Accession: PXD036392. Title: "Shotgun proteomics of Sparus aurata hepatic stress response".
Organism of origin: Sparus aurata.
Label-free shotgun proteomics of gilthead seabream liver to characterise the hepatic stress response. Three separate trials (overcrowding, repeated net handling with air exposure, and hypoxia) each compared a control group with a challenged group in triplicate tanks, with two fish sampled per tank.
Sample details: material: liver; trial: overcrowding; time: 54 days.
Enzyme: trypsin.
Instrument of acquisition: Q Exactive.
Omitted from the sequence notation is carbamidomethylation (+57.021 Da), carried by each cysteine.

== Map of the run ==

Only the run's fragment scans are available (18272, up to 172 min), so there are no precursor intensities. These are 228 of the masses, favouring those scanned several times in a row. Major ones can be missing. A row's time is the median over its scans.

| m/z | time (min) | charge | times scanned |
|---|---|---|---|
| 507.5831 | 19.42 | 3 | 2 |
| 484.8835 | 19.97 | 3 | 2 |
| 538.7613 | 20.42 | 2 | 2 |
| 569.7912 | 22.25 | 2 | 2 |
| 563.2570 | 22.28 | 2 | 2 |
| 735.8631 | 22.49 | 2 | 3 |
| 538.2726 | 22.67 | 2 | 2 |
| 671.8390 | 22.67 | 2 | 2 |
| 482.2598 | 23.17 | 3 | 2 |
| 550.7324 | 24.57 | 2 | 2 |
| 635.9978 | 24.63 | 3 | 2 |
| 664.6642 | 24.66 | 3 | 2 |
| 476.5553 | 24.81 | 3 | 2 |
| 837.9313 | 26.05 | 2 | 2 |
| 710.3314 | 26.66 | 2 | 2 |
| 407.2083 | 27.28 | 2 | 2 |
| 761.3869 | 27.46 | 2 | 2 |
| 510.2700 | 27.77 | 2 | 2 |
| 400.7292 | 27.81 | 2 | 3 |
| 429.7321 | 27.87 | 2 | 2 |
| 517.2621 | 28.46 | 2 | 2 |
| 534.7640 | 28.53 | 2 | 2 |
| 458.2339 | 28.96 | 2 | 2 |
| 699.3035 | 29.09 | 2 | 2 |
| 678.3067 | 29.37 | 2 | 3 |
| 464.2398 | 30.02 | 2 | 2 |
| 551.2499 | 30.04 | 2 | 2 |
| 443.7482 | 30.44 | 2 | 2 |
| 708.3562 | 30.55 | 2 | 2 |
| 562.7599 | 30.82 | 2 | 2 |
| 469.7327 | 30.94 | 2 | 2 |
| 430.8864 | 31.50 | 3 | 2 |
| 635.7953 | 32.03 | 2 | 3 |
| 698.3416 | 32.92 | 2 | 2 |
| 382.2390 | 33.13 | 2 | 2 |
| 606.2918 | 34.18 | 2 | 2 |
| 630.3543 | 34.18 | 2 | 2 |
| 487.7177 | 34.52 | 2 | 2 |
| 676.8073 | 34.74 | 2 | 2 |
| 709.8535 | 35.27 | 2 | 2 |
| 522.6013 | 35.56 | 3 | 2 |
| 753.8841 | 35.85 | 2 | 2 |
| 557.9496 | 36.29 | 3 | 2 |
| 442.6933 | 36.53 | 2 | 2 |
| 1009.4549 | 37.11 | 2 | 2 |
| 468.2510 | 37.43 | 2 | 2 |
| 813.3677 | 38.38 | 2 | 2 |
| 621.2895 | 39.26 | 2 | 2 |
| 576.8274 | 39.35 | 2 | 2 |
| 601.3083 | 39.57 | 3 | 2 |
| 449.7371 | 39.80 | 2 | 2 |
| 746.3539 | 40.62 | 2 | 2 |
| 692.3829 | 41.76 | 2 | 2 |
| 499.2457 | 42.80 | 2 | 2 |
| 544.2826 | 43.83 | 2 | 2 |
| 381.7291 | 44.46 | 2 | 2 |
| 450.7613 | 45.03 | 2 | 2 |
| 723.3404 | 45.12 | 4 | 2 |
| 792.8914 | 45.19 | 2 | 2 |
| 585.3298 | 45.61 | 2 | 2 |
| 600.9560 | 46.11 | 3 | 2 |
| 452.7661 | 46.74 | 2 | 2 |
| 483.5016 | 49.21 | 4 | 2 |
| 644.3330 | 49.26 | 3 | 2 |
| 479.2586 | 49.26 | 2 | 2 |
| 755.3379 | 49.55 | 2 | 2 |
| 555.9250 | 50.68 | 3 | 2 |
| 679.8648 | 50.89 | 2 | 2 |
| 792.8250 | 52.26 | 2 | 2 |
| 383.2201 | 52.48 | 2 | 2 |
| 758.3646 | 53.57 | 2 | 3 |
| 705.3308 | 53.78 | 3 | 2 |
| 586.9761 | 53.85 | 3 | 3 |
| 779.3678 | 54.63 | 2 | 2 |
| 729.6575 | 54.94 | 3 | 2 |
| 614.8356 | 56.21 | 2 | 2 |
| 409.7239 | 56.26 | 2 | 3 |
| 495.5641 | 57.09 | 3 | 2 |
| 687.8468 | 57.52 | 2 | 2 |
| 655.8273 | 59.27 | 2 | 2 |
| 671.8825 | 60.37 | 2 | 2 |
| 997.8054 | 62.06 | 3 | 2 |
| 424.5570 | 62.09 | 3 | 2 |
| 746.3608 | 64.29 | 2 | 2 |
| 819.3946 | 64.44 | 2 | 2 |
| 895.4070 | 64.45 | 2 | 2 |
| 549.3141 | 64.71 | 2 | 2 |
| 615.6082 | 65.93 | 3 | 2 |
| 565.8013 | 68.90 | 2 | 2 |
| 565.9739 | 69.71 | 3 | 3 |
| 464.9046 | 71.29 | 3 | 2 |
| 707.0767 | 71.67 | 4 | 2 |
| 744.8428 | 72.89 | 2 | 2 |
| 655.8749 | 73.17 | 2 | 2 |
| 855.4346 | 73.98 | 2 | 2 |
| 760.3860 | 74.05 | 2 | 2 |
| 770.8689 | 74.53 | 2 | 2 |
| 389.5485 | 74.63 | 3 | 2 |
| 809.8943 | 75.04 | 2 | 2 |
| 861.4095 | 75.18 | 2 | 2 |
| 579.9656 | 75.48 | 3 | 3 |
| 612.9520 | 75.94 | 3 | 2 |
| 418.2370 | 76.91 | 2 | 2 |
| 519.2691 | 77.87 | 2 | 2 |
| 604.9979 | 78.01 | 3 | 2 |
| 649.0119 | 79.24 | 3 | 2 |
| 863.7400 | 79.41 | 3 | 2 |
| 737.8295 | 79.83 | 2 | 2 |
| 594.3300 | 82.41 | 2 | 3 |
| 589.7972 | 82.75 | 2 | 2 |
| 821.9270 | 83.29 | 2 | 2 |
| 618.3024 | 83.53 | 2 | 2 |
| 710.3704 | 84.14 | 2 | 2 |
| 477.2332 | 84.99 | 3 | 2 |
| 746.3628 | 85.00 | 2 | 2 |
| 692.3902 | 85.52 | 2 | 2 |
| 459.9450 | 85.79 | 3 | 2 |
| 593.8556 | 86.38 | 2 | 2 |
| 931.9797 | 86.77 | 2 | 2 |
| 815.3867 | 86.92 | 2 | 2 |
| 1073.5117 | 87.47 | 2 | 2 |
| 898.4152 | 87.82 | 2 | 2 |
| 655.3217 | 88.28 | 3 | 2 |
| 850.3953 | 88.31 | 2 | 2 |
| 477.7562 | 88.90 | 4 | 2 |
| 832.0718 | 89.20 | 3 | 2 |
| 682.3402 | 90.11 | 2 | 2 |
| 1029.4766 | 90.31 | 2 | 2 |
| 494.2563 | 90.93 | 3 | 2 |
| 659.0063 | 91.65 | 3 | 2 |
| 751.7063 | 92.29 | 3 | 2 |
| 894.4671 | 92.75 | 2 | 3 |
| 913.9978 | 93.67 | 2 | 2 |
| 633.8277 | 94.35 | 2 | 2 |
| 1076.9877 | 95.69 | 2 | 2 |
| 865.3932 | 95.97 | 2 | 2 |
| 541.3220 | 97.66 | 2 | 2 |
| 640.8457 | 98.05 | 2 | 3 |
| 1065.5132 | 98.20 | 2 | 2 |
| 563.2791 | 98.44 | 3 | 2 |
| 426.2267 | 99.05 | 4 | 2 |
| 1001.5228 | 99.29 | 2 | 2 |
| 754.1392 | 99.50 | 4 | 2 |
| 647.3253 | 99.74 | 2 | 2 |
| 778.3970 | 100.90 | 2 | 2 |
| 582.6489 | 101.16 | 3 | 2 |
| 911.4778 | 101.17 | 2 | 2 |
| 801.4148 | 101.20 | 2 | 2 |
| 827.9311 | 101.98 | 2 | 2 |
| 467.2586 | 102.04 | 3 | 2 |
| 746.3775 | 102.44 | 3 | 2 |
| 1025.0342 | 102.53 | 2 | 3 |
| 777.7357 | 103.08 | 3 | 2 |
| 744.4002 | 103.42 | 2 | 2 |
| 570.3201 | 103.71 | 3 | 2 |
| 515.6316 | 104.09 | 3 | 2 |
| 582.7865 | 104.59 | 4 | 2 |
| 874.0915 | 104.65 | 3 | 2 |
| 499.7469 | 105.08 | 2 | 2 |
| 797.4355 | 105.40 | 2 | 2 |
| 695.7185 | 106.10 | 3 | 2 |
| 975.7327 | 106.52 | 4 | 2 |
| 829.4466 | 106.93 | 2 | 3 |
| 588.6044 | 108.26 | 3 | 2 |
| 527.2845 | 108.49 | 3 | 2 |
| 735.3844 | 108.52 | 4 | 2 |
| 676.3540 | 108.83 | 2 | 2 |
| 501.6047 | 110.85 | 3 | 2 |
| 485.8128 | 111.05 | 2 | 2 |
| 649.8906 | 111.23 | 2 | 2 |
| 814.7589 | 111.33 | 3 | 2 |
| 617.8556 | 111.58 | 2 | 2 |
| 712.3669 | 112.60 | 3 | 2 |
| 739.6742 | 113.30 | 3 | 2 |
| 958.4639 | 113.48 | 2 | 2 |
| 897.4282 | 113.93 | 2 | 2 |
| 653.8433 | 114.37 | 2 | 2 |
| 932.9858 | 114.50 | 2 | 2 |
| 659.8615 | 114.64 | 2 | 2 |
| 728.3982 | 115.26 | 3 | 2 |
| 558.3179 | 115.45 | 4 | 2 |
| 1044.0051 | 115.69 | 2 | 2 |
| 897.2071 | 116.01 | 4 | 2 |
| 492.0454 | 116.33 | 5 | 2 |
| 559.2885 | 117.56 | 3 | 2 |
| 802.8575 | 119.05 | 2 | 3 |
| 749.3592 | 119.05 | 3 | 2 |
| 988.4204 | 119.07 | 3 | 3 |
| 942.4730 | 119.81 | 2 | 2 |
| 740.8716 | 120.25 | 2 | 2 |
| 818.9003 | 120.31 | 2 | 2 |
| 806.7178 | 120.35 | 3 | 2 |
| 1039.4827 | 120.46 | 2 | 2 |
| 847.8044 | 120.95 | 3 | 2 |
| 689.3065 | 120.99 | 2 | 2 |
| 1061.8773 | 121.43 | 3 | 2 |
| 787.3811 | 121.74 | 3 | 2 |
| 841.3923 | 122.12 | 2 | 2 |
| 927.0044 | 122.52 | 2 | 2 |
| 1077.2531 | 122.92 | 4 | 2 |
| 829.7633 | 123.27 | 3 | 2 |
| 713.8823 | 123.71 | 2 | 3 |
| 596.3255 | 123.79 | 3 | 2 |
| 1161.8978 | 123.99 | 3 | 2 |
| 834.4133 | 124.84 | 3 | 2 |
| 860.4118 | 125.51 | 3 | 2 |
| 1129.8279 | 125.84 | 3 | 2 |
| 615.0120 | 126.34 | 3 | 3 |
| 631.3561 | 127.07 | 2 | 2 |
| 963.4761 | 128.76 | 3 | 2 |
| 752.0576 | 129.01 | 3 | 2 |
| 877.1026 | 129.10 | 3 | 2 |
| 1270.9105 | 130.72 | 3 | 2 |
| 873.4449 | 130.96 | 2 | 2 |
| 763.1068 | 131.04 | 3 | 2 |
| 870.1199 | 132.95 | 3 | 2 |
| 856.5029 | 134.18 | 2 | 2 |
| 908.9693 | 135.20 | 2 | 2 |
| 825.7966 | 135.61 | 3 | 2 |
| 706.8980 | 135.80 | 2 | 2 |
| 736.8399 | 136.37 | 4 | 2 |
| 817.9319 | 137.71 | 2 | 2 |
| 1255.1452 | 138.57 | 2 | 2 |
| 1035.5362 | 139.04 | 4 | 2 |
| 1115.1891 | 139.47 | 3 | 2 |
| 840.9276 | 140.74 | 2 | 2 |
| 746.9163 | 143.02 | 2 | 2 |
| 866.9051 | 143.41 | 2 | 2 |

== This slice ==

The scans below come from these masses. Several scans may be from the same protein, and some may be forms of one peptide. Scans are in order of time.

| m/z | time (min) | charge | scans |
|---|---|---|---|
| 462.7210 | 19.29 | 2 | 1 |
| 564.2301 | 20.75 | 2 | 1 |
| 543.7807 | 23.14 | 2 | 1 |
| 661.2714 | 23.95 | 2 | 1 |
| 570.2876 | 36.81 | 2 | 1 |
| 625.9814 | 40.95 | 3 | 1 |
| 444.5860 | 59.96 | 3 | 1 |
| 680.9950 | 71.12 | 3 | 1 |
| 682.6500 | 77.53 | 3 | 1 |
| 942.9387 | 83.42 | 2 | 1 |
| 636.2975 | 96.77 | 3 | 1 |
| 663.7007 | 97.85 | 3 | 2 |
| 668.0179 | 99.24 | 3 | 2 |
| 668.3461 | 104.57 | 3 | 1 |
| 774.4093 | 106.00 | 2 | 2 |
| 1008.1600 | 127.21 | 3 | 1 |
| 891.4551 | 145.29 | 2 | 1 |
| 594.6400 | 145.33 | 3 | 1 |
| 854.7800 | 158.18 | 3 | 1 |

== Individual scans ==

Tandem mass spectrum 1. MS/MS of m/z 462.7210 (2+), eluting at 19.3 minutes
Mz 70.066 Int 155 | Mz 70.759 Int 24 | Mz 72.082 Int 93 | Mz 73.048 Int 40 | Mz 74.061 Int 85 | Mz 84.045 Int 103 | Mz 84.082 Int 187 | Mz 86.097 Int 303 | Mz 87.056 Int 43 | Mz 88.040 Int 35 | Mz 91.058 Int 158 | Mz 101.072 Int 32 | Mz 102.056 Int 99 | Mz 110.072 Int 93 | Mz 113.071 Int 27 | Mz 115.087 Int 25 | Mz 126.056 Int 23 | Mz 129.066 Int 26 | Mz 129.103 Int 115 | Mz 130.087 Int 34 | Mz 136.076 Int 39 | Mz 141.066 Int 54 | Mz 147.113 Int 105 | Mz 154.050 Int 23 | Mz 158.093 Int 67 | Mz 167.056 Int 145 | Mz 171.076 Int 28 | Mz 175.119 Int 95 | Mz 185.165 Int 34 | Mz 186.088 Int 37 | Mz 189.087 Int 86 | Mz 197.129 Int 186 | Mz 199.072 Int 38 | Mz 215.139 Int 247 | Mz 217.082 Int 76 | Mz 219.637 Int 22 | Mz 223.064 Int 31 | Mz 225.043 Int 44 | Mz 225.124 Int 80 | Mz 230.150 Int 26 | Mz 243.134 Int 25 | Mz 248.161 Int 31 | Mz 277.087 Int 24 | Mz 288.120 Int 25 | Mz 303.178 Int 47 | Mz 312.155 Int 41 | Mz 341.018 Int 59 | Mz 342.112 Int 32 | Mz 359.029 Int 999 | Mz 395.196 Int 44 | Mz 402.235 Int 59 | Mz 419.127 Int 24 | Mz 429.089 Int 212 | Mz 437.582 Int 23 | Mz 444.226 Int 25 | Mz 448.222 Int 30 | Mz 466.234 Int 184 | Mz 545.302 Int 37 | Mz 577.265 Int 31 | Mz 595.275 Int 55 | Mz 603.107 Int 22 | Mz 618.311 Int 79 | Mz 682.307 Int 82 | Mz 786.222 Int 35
Annotated peaks: 74.061 -> immonium T | 84.045 -> immonium E-18 | 84.082 -> immonium K-17 | 86.097 -> immonium L/I | 102.056 -> a1 | 129.103 -> y1-18 | 130.087 -> y1-17 | 147.113 -> y1 | 215.139 -> a2 | 225.124 -> b2-18 | 230.150 -> y2-18 | 243.134 -> b2 | 248.161 -> y2 | 288.120 -> int SEA | 312.155 -> b3-18 | 395.196 -> y3 | 402.235 -> y4-64 | 448.222 -> y4-18 | 466.234 -> y4 | 577.265 -> y5-18 | 595.275 -> y5 | 618.311 -> y6-64 | 682.307 -> y6
Peptide matches: {"ELSEAM(+15.99)TK": "99%"}
From: Glycine--tRNA ligase (GARS1, A0A671WEN4)

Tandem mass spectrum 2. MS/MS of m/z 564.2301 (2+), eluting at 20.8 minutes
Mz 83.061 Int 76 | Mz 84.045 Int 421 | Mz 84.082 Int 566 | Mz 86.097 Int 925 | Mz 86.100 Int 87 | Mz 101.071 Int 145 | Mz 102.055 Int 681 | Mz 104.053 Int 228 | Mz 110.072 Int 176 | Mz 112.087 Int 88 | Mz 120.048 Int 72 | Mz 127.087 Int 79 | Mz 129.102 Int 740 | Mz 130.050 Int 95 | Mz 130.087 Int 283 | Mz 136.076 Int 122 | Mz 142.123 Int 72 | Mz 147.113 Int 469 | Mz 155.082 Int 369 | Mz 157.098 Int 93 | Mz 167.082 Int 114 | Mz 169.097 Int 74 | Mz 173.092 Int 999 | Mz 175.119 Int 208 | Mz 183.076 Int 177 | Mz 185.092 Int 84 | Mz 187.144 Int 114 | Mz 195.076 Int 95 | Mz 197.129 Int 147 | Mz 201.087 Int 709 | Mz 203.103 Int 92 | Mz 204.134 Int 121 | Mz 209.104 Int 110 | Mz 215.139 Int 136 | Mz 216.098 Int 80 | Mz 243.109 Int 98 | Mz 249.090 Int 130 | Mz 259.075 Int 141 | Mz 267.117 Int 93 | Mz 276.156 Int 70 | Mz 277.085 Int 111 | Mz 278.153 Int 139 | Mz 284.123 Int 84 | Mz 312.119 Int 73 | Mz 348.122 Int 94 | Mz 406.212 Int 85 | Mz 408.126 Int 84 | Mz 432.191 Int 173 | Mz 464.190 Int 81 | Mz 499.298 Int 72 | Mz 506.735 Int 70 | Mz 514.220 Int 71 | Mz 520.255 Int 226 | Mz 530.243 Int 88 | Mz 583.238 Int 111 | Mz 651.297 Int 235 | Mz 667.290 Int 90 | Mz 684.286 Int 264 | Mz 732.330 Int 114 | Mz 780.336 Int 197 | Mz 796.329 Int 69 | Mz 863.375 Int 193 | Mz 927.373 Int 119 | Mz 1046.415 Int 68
Annotated peaks: 84.045 -> immonium E-18 | 84.082 -> immonium K-17 | 101.071 -> immonium Q | 102.055 -> immonium E | 104.053 -> immonium M | 129.102 -> y1-18 | 130.087 -> y1-17 | 147.113 -> y1 | 173.092 -> a2 | 183.076 -> b2-18 | 201.087 -> b2 | 278.153 -> y2 | 284.123 -> b3-64 | 348.122 -> b3 | 406.212 -> y3 | 408.126 -> int M(+15.99)EM | 432.191 -> y7-64(2+) | 464.190 -> y7(2+) | 520.255 -> y4 | 651.297 -> y5 | 780.336 -> y6 | 863.375 -> y7-64 | 927.373 -> y7
Peptide matches: {"AEM(+15.99)EMNQMK": "98%"}
From: Carboxypeptidase A4 (CPA2, A0A671TW43)

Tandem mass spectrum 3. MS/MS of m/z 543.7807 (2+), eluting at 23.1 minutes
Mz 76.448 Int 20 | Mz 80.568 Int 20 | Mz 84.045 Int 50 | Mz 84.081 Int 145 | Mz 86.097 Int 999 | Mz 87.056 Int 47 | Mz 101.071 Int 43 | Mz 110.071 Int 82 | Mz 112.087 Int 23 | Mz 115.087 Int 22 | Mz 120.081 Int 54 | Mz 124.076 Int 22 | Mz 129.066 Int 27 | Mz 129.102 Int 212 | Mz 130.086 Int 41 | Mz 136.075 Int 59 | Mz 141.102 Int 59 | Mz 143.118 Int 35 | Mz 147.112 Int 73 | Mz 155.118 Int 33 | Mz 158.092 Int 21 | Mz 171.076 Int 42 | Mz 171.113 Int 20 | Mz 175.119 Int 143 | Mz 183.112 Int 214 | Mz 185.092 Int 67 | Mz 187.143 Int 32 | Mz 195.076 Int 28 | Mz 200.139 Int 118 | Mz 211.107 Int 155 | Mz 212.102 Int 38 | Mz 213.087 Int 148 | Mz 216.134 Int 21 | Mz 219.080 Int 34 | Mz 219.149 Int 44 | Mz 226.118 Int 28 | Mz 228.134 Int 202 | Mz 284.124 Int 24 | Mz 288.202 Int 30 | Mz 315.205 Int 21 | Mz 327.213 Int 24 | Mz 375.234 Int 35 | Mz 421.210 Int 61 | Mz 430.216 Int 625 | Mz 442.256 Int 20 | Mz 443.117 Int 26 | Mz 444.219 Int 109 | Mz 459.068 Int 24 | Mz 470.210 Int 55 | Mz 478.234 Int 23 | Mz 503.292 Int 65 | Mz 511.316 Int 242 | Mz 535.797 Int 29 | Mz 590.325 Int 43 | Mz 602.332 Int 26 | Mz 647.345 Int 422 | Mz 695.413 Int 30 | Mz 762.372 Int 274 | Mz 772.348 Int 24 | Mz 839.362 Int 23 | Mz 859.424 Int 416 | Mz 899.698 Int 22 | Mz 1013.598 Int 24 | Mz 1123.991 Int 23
Annotated peaks: 84.045 -> immonium Q-17 | 86.097 -> immonium L/I | 87.056 -> immonium N | 101.071 -> immonium Q | 112.087 -> immonium R-17 | 158.092 -> y1-17 | 175.119 -> y1 | 185.092 -> int PD-28 | 200.139 -> a2 | 211.107 -> b2-17 | 212.102 -> int NP | 213.087 -> int PD | 228.134 -> b2 | 288.202 -> y2 | 375.234 -> y3 | 421.210 -> y8-18(2+) | 430.216 -> y8(2+) | 478.234 -> y9-18(2+) | 503.292 -> y4 | 590.325 -> y5 | 647.345 -> y6 | 762.372 -> y7 | 859.424 -> y8
Peptide matches: {"INPDGSQSIR": "99%"}
From: Canopy FGF signaling regulator 2 (cnpy2, A0A671YKH9)

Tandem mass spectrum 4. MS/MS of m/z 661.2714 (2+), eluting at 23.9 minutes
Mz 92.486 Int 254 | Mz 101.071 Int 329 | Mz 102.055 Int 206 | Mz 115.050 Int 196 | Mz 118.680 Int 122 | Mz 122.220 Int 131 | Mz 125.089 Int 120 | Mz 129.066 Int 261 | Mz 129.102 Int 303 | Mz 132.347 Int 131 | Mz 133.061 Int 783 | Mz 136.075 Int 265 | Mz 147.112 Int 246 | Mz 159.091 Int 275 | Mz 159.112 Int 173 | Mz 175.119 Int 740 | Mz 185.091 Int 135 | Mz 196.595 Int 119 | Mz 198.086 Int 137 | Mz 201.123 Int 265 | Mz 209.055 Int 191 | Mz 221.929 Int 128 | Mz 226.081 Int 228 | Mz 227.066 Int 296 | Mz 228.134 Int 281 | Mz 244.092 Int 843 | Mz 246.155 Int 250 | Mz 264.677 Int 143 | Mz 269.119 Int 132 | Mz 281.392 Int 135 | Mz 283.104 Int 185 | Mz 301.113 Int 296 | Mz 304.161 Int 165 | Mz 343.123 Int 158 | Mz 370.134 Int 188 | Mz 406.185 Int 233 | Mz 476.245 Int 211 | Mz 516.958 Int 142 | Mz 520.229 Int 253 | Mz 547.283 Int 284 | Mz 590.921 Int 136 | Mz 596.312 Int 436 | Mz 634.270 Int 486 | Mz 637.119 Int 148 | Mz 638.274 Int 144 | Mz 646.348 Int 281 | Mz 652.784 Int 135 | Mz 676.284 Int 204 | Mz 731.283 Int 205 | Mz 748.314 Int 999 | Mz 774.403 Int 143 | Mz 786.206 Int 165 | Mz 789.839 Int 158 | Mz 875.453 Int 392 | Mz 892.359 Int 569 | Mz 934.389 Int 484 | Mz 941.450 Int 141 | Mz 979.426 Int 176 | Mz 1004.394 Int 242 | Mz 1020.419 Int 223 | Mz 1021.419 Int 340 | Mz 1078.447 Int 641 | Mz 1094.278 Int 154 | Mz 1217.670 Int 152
Annotated peaks: 101.071 -> immonium Q | 159.091 -> immonium W | 175.119 -> y1 | 226.081 -> b2-18 | 227.066 -> b2-17 | 244.092 -> b2 | 246.155 -> y2 | 283.104 -> b3-18 | 301.113 -> b3 | 370.134 -> b4-18 | 406.185 -> y3 | 520.229 -> y4 | 634.270 -> y5 | 731.283 -> y6-17 | 748.314 -> y6 | 934.389 -> y7 | 1004.394 -> y8-17 | 1021.419 -> y8 | 1078.447 -> y9
Peptide matches: {"DQGSWNNNCAR": "99%"}
From: Microfibril associated protein 4 (MFAP4, A0A671X0M4)
Probable second peptide in the scan: GGETTTQVASVDR [z=2] - 115.050 -> b2 | 476.245 -> y4 | 547.283 -> y5 | 646.348 -> y6 | 774.403 -> y7 | 875.453 -> y8

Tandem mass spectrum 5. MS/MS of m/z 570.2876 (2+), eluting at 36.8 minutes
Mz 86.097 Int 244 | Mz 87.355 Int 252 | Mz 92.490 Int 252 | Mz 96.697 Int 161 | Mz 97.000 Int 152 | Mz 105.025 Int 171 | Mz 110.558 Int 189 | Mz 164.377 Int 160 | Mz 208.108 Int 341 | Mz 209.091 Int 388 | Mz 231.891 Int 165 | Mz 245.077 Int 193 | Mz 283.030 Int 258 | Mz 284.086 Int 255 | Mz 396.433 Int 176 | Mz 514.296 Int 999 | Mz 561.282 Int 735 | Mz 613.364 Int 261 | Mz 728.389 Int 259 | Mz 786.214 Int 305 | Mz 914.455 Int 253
Annotated peaks: 86.097 -> immonium L/I | 208.108 -> b2-18 | 209.091 -> b2-17 | 245.077 -> int ED | 514.296 -> y4 | 561.282 -> precursor-18(2+) | 613.364 -> y5 | 728.389 -> y6 | 914.455 -> y8
Peptide matches: {"QPGEDVPLER": "90%"}
From: Acyl-coenzyme A oxidase (ACOX3, A0A671WKM5)

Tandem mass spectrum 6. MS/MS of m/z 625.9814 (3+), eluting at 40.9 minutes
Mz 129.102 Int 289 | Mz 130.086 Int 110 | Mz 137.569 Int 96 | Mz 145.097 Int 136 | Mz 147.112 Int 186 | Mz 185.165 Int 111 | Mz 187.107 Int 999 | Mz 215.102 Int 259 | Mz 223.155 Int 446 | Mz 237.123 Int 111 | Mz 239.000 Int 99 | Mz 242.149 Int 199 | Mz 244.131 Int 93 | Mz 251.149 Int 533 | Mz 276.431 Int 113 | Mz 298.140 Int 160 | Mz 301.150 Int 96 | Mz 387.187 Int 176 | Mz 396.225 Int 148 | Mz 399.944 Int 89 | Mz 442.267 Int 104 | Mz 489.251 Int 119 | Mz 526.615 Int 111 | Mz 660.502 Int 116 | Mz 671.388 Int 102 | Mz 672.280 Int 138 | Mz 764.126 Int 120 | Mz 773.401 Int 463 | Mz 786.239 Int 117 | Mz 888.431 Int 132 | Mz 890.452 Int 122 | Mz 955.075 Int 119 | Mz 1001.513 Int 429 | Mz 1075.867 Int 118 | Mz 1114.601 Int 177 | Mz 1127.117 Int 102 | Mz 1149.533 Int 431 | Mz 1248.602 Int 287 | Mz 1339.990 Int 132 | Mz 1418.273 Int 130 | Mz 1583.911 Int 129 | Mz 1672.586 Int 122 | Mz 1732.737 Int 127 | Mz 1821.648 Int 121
Annotated peaks: 129.102 -> y1-18 | 130.086 -> y1-17 | 147.112 -> y1 | 187.107 -> a2 | 215.102 -> b2 | 242.149 -> int GAL | 298.140 -> b3-18 | 301.150 -> int QTA | 387.187 -> b4 | 890.452 -> y8 | 1149.533 -> y11 | 1248.602 -> y12
Peptide matches: {"DVTAGALVGSDGEEQTAKK": "90%"}
From: Vitamin K-dependent gamma-carboxylase (GGCX, A1KXW0)

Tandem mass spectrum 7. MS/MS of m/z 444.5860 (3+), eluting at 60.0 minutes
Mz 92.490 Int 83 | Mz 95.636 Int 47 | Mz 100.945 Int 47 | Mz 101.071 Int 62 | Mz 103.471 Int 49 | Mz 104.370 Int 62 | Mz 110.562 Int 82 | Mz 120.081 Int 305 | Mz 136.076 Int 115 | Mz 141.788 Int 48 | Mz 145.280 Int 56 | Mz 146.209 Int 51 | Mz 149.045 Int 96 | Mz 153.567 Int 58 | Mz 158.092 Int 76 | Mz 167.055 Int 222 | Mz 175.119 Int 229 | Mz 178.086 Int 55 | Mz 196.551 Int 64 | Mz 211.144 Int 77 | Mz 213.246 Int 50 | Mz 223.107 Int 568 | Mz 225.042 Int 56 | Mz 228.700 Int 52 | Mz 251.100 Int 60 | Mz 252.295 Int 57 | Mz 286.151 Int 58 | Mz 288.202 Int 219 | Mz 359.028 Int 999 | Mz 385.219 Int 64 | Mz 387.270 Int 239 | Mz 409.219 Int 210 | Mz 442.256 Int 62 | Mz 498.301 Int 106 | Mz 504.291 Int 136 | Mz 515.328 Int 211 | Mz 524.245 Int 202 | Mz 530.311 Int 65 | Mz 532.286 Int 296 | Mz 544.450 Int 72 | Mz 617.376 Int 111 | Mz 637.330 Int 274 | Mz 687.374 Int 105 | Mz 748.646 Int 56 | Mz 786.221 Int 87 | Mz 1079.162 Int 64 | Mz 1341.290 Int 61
Annotated peaks: 101.071 -> immonium Q | 120.081 -> immonium F | 158.092 -> y1-17 | 175.119 -> y1 | 286.151 -> b2 | 288.202 -> y2 | 385.219 -> b3 | 387.270 -> y3 | 498.301 -> y4-17 | 504.291 -> a4 | 515.328 -> y4 | 532.286 -> b4 | 687.374 -> y6
Peptide matches: {"ERVFIGDQVIR": "99%"}
From: Carboxypeptidase A4 (CPA2, A0A671TW43)

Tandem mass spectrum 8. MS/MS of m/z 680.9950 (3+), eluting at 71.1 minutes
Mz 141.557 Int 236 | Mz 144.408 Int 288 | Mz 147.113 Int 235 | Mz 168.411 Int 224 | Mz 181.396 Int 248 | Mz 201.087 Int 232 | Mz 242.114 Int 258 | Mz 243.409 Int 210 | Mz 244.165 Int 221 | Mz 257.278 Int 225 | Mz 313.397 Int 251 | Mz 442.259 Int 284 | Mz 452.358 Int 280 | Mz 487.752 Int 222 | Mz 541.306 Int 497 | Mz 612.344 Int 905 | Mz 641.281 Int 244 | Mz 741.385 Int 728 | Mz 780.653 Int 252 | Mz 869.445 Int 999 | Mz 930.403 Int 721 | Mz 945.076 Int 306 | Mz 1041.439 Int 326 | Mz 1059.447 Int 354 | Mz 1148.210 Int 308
Annotated peaks: 147.113 -> y1 | 201.087 -> int AE | 541.306 -> b5 | 612.344 -> b6 | 641.281 -> y5 | 741.385 -> b7 | 869.445 -> b8 | 930.403 -> y8 | 1041.439 -> y9-18 | 1059.447 -> y9
Peptide matches: {"RAAEIAEQLESTTSDYEK": "90%"}
From: 60 kDa heat shock protein, mitochondrial (HSPD1, A0A671YK64)

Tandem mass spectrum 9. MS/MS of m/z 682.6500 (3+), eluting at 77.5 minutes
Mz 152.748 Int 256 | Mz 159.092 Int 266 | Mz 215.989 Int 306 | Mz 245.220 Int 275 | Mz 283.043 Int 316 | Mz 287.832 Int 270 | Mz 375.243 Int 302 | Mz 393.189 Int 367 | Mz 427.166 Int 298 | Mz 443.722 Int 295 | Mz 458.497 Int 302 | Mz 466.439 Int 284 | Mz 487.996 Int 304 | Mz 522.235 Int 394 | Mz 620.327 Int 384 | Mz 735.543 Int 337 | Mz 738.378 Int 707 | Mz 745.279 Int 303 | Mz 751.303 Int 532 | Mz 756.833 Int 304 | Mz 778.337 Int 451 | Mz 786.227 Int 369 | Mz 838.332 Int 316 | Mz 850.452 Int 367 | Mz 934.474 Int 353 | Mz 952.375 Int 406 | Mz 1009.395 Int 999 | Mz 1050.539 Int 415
Annotated peaks: 159.092 -> immonium W | 393.189 -> y3 | 522.235 -> y4 | 738.378 -> b7 | 751.303 -> y6 | 838.332 -> y7 | 952.375 -> y9 | 1009.395 -> y10
Peptide matches: {"SDTVVHVWIGGGSNDEMSR": "90%"}
From: Beta-hexosaminidase (HEXB, A0A671W1G9)

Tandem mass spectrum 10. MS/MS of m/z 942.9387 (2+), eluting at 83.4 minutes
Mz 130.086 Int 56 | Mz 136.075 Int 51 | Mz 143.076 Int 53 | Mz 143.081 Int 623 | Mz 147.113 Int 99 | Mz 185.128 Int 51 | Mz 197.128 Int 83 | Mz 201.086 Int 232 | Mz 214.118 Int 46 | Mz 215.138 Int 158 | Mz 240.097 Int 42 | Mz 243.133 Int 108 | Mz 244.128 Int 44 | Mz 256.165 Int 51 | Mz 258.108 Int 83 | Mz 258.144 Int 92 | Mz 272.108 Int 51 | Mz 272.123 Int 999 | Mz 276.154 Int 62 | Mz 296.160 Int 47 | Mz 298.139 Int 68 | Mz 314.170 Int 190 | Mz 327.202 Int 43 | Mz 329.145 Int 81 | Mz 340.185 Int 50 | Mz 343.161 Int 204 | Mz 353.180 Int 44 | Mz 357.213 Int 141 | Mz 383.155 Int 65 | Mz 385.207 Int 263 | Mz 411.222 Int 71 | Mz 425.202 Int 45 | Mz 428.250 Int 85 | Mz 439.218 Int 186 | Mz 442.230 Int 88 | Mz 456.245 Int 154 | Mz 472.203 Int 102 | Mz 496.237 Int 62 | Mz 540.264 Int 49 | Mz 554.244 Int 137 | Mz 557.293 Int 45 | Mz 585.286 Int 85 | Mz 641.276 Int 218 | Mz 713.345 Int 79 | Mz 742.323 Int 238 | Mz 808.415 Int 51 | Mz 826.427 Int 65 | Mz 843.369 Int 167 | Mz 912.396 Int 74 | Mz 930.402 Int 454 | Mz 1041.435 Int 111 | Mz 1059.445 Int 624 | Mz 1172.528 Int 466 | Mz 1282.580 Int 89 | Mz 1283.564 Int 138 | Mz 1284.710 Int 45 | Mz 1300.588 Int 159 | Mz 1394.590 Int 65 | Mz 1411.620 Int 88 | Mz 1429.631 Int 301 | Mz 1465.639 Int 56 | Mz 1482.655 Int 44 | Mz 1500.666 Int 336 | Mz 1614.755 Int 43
Compared with scan 8, the neutral mass is about 156.10 Da lighter. The peaks in common include scan 8's y1, y5, y8 and y9. Moved by the same mass: that scan's b5 to 385.207 (b4 here), b6 to 456.245 (b5 here), b7 to 585.286 (b6 here), b8 to 713.345 (b7 here).
Annotated peaks: 130.086 -> y1-17 | 136.075 -> immonium Y | 143.081 -> b2 | 147.113 -> y1 | 185.128 -> int IA | 201.086 -> int AE | 215.138 -> int EI-28 | 240.097 -> int EQ-18 | 243.133 -> int EI | 244.128 -> a3 | 258.108 -> int EQ | 258.144 -> y2-18 | 272.123 -> b3 | 276.154 -> y2 | 296.160 -> int AEI-18 | 314.170 -> int AEI | 329.145 -> int AEQ | 357.213 -> a4 | 385.207 -> b4 | 428.250 -> a5 | 439.218 -> y3 | 442.230 -> int IAEQ | 456.245 -> b5 | 554.244 -> y4 | 557.293 -> a6 | 585.286 -> b6 | 641.276 -> y5 | 713.345 -> b7 | 742.323 -> y6 | 808.415 -> b8-18 | 826.427 -> b8 | 843.369 -> y7 | 912.396 -> y8-18 | 930.402 -> y8 | 1041.435 -> y9-18 | 1059.445 -> y9 | 1172.528 -> y10 | 1282.580 -> y11-18 | 1283.564 -> y11-17 | 1300.588 -> y11 | 1411.620 -> y12-18 | 1429.631 -> y12 | 1482.655 -> y13-18 | 1500.666 -> y13
Peptide matches: {"AAEIAEQLESTTSDYEK": "99%"}
From: 60 kDa heat shock protein, mitochondrial (HSPD1, A0A671YK64)

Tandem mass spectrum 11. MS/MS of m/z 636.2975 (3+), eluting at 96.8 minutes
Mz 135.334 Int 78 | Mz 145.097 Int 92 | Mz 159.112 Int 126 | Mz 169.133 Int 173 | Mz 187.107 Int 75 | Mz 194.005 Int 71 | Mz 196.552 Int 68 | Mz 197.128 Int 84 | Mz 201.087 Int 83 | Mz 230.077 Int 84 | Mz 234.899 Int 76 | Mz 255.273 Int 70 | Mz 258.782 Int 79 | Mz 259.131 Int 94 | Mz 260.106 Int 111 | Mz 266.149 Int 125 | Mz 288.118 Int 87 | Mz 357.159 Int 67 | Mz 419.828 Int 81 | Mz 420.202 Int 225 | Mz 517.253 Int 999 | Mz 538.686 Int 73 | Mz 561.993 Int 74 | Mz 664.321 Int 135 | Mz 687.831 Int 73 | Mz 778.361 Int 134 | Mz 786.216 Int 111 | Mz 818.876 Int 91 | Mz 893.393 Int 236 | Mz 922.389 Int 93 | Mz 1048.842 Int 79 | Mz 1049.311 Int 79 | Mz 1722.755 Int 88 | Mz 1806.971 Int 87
Annotated peaks: 159.112 -> a2 | 169.133 -> int PV-28 | 187.107 -> b2 | 197.128 -> int PV | 201.087 -> int AE | 230.077 -> int DN | 259.131 -> y5(2+) | 260.106 -> int VC | 266.149 -> b3-18 | 288.118 -> int TAD | 357.159 -> int PVC | 420.202 -> y4 | 517.253 -> y5 | 664.321 -> y6 | 778.361 -> y7 | 893.393 -> y8
Peptide matches: {"VSPVCVAETADNFPGGMR": "90%"}
From: chymotrypsin (CTRB2, A0A671VC77)

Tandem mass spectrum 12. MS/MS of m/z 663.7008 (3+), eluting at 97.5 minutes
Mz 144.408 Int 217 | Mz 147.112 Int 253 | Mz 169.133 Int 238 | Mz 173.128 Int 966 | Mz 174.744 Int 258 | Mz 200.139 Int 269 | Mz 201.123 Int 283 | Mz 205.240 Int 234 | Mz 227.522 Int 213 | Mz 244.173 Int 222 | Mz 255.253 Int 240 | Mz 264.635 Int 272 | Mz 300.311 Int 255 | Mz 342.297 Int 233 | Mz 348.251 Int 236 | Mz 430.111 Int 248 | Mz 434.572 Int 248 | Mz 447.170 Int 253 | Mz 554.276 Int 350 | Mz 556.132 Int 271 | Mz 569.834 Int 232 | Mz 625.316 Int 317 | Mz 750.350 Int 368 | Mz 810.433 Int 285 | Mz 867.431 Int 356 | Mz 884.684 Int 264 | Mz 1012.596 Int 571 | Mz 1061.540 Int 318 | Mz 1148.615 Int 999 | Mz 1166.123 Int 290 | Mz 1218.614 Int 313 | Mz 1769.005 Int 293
Annotated peaks: 173.128 -> a2 | 201.123 -> b2 | 554.276 -> y4 | 625.316 -> y5 | 1148.615 -> y10
Peptide matches: {"ISSVQNIVPALEIANQHR": "90%"}
From: 60 kDa heat shock protein, mitochondrial (HSPD1, A0A671YK64)

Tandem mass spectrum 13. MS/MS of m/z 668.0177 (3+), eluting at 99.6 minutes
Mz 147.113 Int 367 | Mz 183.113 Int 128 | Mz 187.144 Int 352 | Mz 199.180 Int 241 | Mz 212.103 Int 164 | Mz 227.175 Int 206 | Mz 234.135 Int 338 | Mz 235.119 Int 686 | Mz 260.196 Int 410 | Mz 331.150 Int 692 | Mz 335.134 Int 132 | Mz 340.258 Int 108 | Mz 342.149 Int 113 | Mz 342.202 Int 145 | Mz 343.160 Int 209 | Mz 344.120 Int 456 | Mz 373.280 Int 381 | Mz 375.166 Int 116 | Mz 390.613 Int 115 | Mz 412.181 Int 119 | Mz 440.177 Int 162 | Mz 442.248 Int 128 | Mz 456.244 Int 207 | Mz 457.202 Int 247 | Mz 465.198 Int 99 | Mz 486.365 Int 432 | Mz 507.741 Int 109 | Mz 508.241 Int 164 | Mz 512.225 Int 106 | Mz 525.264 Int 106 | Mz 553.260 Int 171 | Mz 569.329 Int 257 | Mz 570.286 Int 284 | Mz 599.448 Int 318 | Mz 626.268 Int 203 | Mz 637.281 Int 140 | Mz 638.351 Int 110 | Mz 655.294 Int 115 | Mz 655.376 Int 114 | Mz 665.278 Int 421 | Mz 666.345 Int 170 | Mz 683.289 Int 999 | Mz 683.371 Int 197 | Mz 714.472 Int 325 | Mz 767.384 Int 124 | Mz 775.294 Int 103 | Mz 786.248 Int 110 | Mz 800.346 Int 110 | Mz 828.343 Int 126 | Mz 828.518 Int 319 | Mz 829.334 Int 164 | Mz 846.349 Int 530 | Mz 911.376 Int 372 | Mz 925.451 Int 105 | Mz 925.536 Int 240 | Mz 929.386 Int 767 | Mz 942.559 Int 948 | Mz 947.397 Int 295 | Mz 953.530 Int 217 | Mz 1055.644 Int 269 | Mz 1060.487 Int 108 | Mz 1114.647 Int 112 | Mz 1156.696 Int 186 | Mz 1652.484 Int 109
Annotated peaks: 147.113 -> y1 | 187.144 -> y3(2+) | 199.180 -> int IL-28 | 212.103 -> int PN | 227.175 -> int IL | 235.119 -> b2 | 260.196 -> y2 | 331.150 -> b3-18 | 335.134 -> int YNG | 340.258 -> int ILL | 342.149 -> b6(2+) | 342.202 -> int DIL | 343.160 -> int NDI | 344.120 -> int NND | 373.280 -> y3 | 375.166 -> int PNY | 456.244 -> int NDIL | 457.202 -> int INND | 465.198 -> b8-18(2+) | 486.365 -> y4 | 512.225 -> b4 | 599.448 -> y5 | 626.268 -> b5 | 655.294 -> a6 | 665.278 -> b6-18 | 683.289 -> b6 | 714.472 -> y6 | 828.343 -> b7-18 | 828.518 -> y7 | 829.334 -> b7-17 | 846.349 -> b7 | 925.536 -> y8-17 | 929.386 -> b8-18 | 942.559 -> y8 | 947.397 -> b8 | 1055.644 -> y9 | 1060.487 -> b9 | 1156.696 -> y10
Peptide matches: {"HPNYNGYTINNDILLIK": "99%"}
From: chymotrypsin (CTRB2, A0A671VC77)

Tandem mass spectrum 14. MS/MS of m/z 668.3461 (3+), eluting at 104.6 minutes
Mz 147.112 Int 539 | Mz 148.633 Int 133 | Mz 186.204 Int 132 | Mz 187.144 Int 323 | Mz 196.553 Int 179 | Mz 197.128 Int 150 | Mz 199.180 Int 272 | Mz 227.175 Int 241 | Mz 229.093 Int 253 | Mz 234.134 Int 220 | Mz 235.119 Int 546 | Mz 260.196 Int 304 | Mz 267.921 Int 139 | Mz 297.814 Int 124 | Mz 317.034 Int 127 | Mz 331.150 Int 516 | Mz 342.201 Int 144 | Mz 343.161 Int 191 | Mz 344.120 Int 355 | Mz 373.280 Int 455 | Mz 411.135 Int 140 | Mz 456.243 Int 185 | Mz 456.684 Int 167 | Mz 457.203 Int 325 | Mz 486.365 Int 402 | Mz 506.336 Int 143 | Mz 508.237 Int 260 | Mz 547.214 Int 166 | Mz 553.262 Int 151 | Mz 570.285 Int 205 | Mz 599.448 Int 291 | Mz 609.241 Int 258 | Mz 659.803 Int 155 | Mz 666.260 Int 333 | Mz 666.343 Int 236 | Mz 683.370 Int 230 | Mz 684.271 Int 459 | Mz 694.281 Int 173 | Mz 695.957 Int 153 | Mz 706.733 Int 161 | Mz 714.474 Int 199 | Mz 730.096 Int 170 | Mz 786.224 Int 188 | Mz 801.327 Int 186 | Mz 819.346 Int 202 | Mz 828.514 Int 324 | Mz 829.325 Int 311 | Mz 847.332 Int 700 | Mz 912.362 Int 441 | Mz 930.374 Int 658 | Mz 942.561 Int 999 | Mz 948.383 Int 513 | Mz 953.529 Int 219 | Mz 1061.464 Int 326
Compared with scan 13, this peptide measures about 0.99 Da heavier. The peaks in common include scan 13's y2, y3, y3(2+), y4, y5, y6, y7 and y8. Moved by the same mass: that scan's b6 to 684.271, b7 to 847.332, b8 to 948.383, b9 to 1061.464.
Annotated peaks: 147.112 -> y1 | 187.144 -> y3(2+) | 199.180 -> int IL-28 | 227.175 -> int IL | 229.093 -> int NN | 235.119 -> b2 | 260.196 -> y2 | 331.150 -> b3-18 | 342.201 -> int DIL | 343.161 -> int NDI | 344.120 -> int NND | 373.280 -> y3 | 456.243 -> int NDIL | 457.203 -> int INND | 486.365 -> y4 | 547.214 -> int PNYN(+0.98)G | 599.448 -> y5 | 609.241 -> b5-18 | 666.260 -> b6-18 | 684.271 -> b6 | 694.281 -> b12-17(2+) | 714.474 -> y6 | 828.514 -> y7 | 829.325 -> b7-18 | 847.332 -> b7 | 930.374 -> b8-18 | 942.561 -> y8 | 948.383 -> b8 | 1061.464 -> b9
Peptide matches: {"HPNYN(+0.98)GYTINNDILLIK": "95%"}
From: chymotrypsin (CTRB2, A0A671VC77)

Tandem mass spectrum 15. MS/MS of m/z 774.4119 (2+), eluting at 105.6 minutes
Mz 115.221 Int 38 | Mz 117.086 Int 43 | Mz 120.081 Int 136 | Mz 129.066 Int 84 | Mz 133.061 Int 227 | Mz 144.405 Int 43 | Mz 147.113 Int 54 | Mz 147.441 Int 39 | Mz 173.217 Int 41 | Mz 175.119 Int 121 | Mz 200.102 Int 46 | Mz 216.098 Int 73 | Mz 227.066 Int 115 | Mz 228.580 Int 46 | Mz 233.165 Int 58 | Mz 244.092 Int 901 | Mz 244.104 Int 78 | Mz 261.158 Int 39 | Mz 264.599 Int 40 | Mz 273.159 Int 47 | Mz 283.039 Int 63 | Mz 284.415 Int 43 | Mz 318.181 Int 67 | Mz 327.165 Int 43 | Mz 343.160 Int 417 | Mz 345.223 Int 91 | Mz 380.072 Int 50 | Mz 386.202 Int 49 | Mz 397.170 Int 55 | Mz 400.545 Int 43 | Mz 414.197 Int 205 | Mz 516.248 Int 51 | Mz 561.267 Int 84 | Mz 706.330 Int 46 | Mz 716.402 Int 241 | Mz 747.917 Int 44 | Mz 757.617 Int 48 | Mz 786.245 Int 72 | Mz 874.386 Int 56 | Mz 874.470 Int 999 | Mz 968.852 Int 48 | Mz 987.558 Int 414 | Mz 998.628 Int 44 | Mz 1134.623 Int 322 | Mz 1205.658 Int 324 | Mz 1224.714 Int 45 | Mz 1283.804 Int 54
Annotated peaks: 120.081 -> immonium F | 175.119 -> y1 | 216.098 -> a2 | 227.066 -> b2-17 | 233.165 -> int FI-28 | 244.092 -> b2 | 261.158 -> int FI | 318.181 -> int VAF | 343.160 -> b3 | 345.223 -> y3 | 386.202 -> a4 | 397.170 -> b4-17 | 414.197 -> b4 | 561.267 -> b5 | 716.402 -> y8 | 874.470 -> y10 | 987.558 -> y11 | 1134.623 -> y12 | 1205.658 -> y13
Peptide matches: {"DQVAFITGGGSGIGLR": "99%"}
From: Peroxisomal 2,4-dienoyl-CoA reductase [(3E)-enoyl-CoA-producing] (DECR2, A0A671WMU6)

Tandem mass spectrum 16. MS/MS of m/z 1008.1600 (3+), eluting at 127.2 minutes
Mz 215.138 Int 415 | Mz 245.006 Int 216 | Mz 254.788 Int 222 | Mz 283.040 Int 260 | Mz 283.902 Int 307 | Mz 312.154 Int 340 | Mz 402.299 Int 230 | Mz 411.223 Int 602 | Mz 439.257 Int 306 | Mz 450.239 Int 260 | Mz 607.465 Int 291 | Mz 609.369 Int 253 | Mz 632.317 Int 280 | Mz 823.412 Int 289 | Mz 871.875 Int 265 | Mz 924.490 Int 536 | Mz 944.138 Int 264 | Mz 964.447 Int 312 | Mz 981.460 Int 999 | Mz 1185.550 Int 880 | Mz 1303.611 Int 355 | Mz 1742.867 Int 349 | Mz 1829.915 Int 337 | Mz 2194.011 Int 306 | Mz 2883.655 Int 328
Annotated peaks: 215.138 -> a2 | 312.154 -> b3-18 | 411.223 -> b4-18 | 632.317 -> y5 | 823.412 -> y14(2+) | 981.460 -> y8 | 1185.550 -> y10 | 1742.867 -> y15 | 1829.915 -> y16
Peptide matches: {"EISVVYGTTENSPVTFIGFPHDNEELK": "60%"}
From: Medium-chain acyl-CoA ligase ACSF2, mitochondrial (ACSF2, A0A671Z055), if the peptide is right

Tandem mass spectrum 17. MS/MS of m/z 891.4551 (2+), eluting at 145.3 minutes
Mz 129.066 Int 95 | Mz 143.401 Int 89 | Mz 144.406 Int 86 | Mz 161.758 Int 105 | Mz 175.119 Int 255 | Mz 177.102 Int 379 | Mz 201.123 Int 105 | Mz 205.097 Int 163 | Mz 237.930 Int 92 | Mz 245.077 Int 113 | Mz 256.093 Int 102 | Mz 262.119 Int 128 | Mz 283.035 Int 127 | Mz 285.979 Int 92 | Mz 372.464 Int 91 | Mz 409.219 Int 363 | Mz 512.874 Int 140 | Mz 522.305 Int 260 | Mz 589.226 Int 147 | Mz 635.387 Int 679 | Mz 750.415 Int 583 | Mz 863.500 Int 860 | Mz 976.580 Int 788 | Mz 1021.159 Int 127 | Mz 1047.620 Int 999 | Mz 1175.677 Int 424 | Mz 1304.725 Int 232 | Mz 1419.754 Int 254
Annotated peaks: 175.119 -> y1 | 177.102 -> a2 | 205.097 -> b2 | 245.077 -> int DE | 262.119 -> b3 | 409.219 -> y3 | 522.305 -> y4 | 589.226 -> b6-18 | 635.387 -> y5 | 750.415 -> y6 | 863.500 -> y7 | 976.580 -> y8 | 1047.620 -> y9 | 1175.677 -> y10 | 1304.725 -> y11 | 1419.754 -> y12
Peptide matches: {"GFGTDEQAIIDILAYR": "99%"}
From: Annexin (anxa13, A0A671X5Q3)

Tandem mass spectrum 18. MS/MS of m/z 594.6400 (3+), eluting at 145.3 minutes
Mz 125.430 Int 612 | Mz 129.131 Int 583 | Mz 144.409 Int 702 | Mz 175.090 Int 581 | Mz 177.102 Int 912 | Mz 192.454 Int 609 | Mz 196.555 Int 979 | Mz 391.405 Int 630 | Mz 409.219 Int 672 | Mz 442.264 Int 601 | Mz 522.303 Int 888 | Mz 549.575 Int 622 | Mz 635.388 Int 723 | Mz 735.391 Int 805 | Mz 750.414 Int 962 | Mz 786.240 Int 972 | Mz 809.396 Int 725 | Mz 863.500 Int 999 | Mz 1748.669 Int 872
Same neutral mass as scan 17, in a different charge state and at about the same time. Shared peaks include scan 17's y3, y4, y5, y6 and y7.
Annotated peaks: 177.102 -> a2 | 409.219 -> y3 | 522.303 -> y4 | 635.388 -> y5 | 750.414 -> y6 | 863.500 -> y7
Peptide matches: {"GFGTDEQAIIDILAYR": "90%"}
From: Annexin (anxa13, A0A671X5Q3)

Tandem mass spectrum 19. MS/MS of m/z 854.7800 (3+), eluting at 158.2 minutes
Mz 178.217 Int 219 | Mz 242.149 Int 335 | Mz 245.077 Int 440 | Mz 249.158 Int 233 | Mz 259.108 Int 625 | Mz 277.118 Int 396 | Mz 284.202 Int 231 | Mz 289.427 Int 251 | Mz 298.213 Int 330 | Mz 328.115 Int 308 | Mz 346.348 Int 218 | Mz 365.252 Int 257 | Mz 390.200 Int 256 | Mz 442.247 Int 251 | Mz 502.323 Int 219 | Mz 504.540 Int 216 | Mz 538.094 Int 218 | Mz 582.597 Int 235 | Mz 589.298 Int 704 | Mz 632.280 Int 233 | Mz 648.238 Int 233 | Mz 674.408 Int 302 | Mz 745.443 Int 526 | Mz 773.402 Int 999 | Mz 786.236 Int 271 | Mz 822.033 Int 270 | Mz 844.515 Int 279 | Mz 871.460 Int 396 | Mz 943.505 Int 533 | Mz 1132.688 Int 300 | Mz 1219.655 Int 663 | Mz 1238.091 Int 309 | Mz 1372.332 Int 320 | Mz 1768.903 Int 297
Annotated peaks: 298.213 -> b3 | 502.323 -> y4 | 674.408 -> y6 | 745.443 -> y7 | 844.515 -> y8 | 871.460 -> b8
Peptide matches: {"IAIIVDDMIDEVEDFVATAEILK": "90%"}
From: a variant or close relative of Phosphoribosyl pyrophosphate synthetase associated protein 1 (PRPSAP1, A0A671YLQ3)

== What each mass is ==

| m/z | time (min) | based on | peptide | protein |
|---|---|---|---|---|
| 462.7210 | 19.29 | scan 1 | ELSEAM(+15.99)TK | GARS1 |
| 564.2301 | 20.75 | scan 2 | AEM(+15.99)EMNQMK | CPA2 |
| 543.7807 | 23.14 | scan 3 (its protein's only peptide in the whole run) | INPDGSQSIR | cnpy2 (rests on one peptide) |
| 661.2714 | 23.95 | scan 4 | DQGSWNNNCAR | MFAP4 |
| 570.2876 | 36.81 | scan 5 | QPGEDVPLER | ACOX3 |
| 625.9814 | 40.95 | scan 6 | DVTAGALVGSDGEEQTAKK | GGCX |
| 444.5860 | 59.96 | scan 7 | ERVFIGDQVIR | CPA2 |
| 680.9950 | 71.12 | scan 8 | RAAEIAEQLESTTSDYEK | HSPD1 |
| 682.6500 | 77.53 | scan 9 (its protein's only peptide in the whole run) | SDTVVHVWIGGGSNDEMSR | HEXB (rests on one peptide) |
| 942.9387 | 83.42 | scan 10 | AAEIAEQLESTTSDYEK | HSPD1 |
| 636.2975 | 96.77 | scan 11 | VSPVCVAETADNFPGGMR | CTRB2 |
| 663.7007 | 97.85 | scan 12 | ISSVQNIVPALEIANQHR | HSPD1 |
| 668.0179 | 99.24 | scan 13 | HPNYNGYTINNDILLIK | CTRB2 |
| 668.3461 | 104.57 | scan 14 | HPNYN(+0.98)GYTINNDILLIK | CTRB2 |
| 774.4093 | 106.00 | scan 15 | DQVAFITGGGSGIGLR | DECR2 |
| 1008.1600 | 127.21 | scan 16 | EISVVYGTTENSPVTFIGFPHDNEELK (uncertain) | ACSF2, if the peptide is right |
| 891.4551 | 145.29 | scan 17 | GFGTDEQAIIDILAYR | anxa13 |
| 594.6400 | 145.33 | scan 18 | GFGTDEQAIIDILAYR | anxa13 |
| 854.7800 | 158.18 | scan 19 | IAIIVDDMIDEVEDFVATAEILK | a variant or close relative of PRPSAP1 |

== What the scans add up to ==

- Scans 2 and 7: 2 peptides of Carboxypeptidase A4 (CPA2, A0A671TW43). These scans cover residues 50-60 and 135-143 of its 452 residues.
- Scans 8, 10 and 12: 3 peptides of 60 kDa heat shock protein, mitochondrial (HSPD1, A0A671YK64). These scans cover residues 251-268 and 370-387 of its 579 residues.
- Scans 11, 13 and 14: 2 peptides of chymotrypsin (CTRB2, A0A671VC77). These scans cover residues 137-153 and 164-181 of its 291 residues.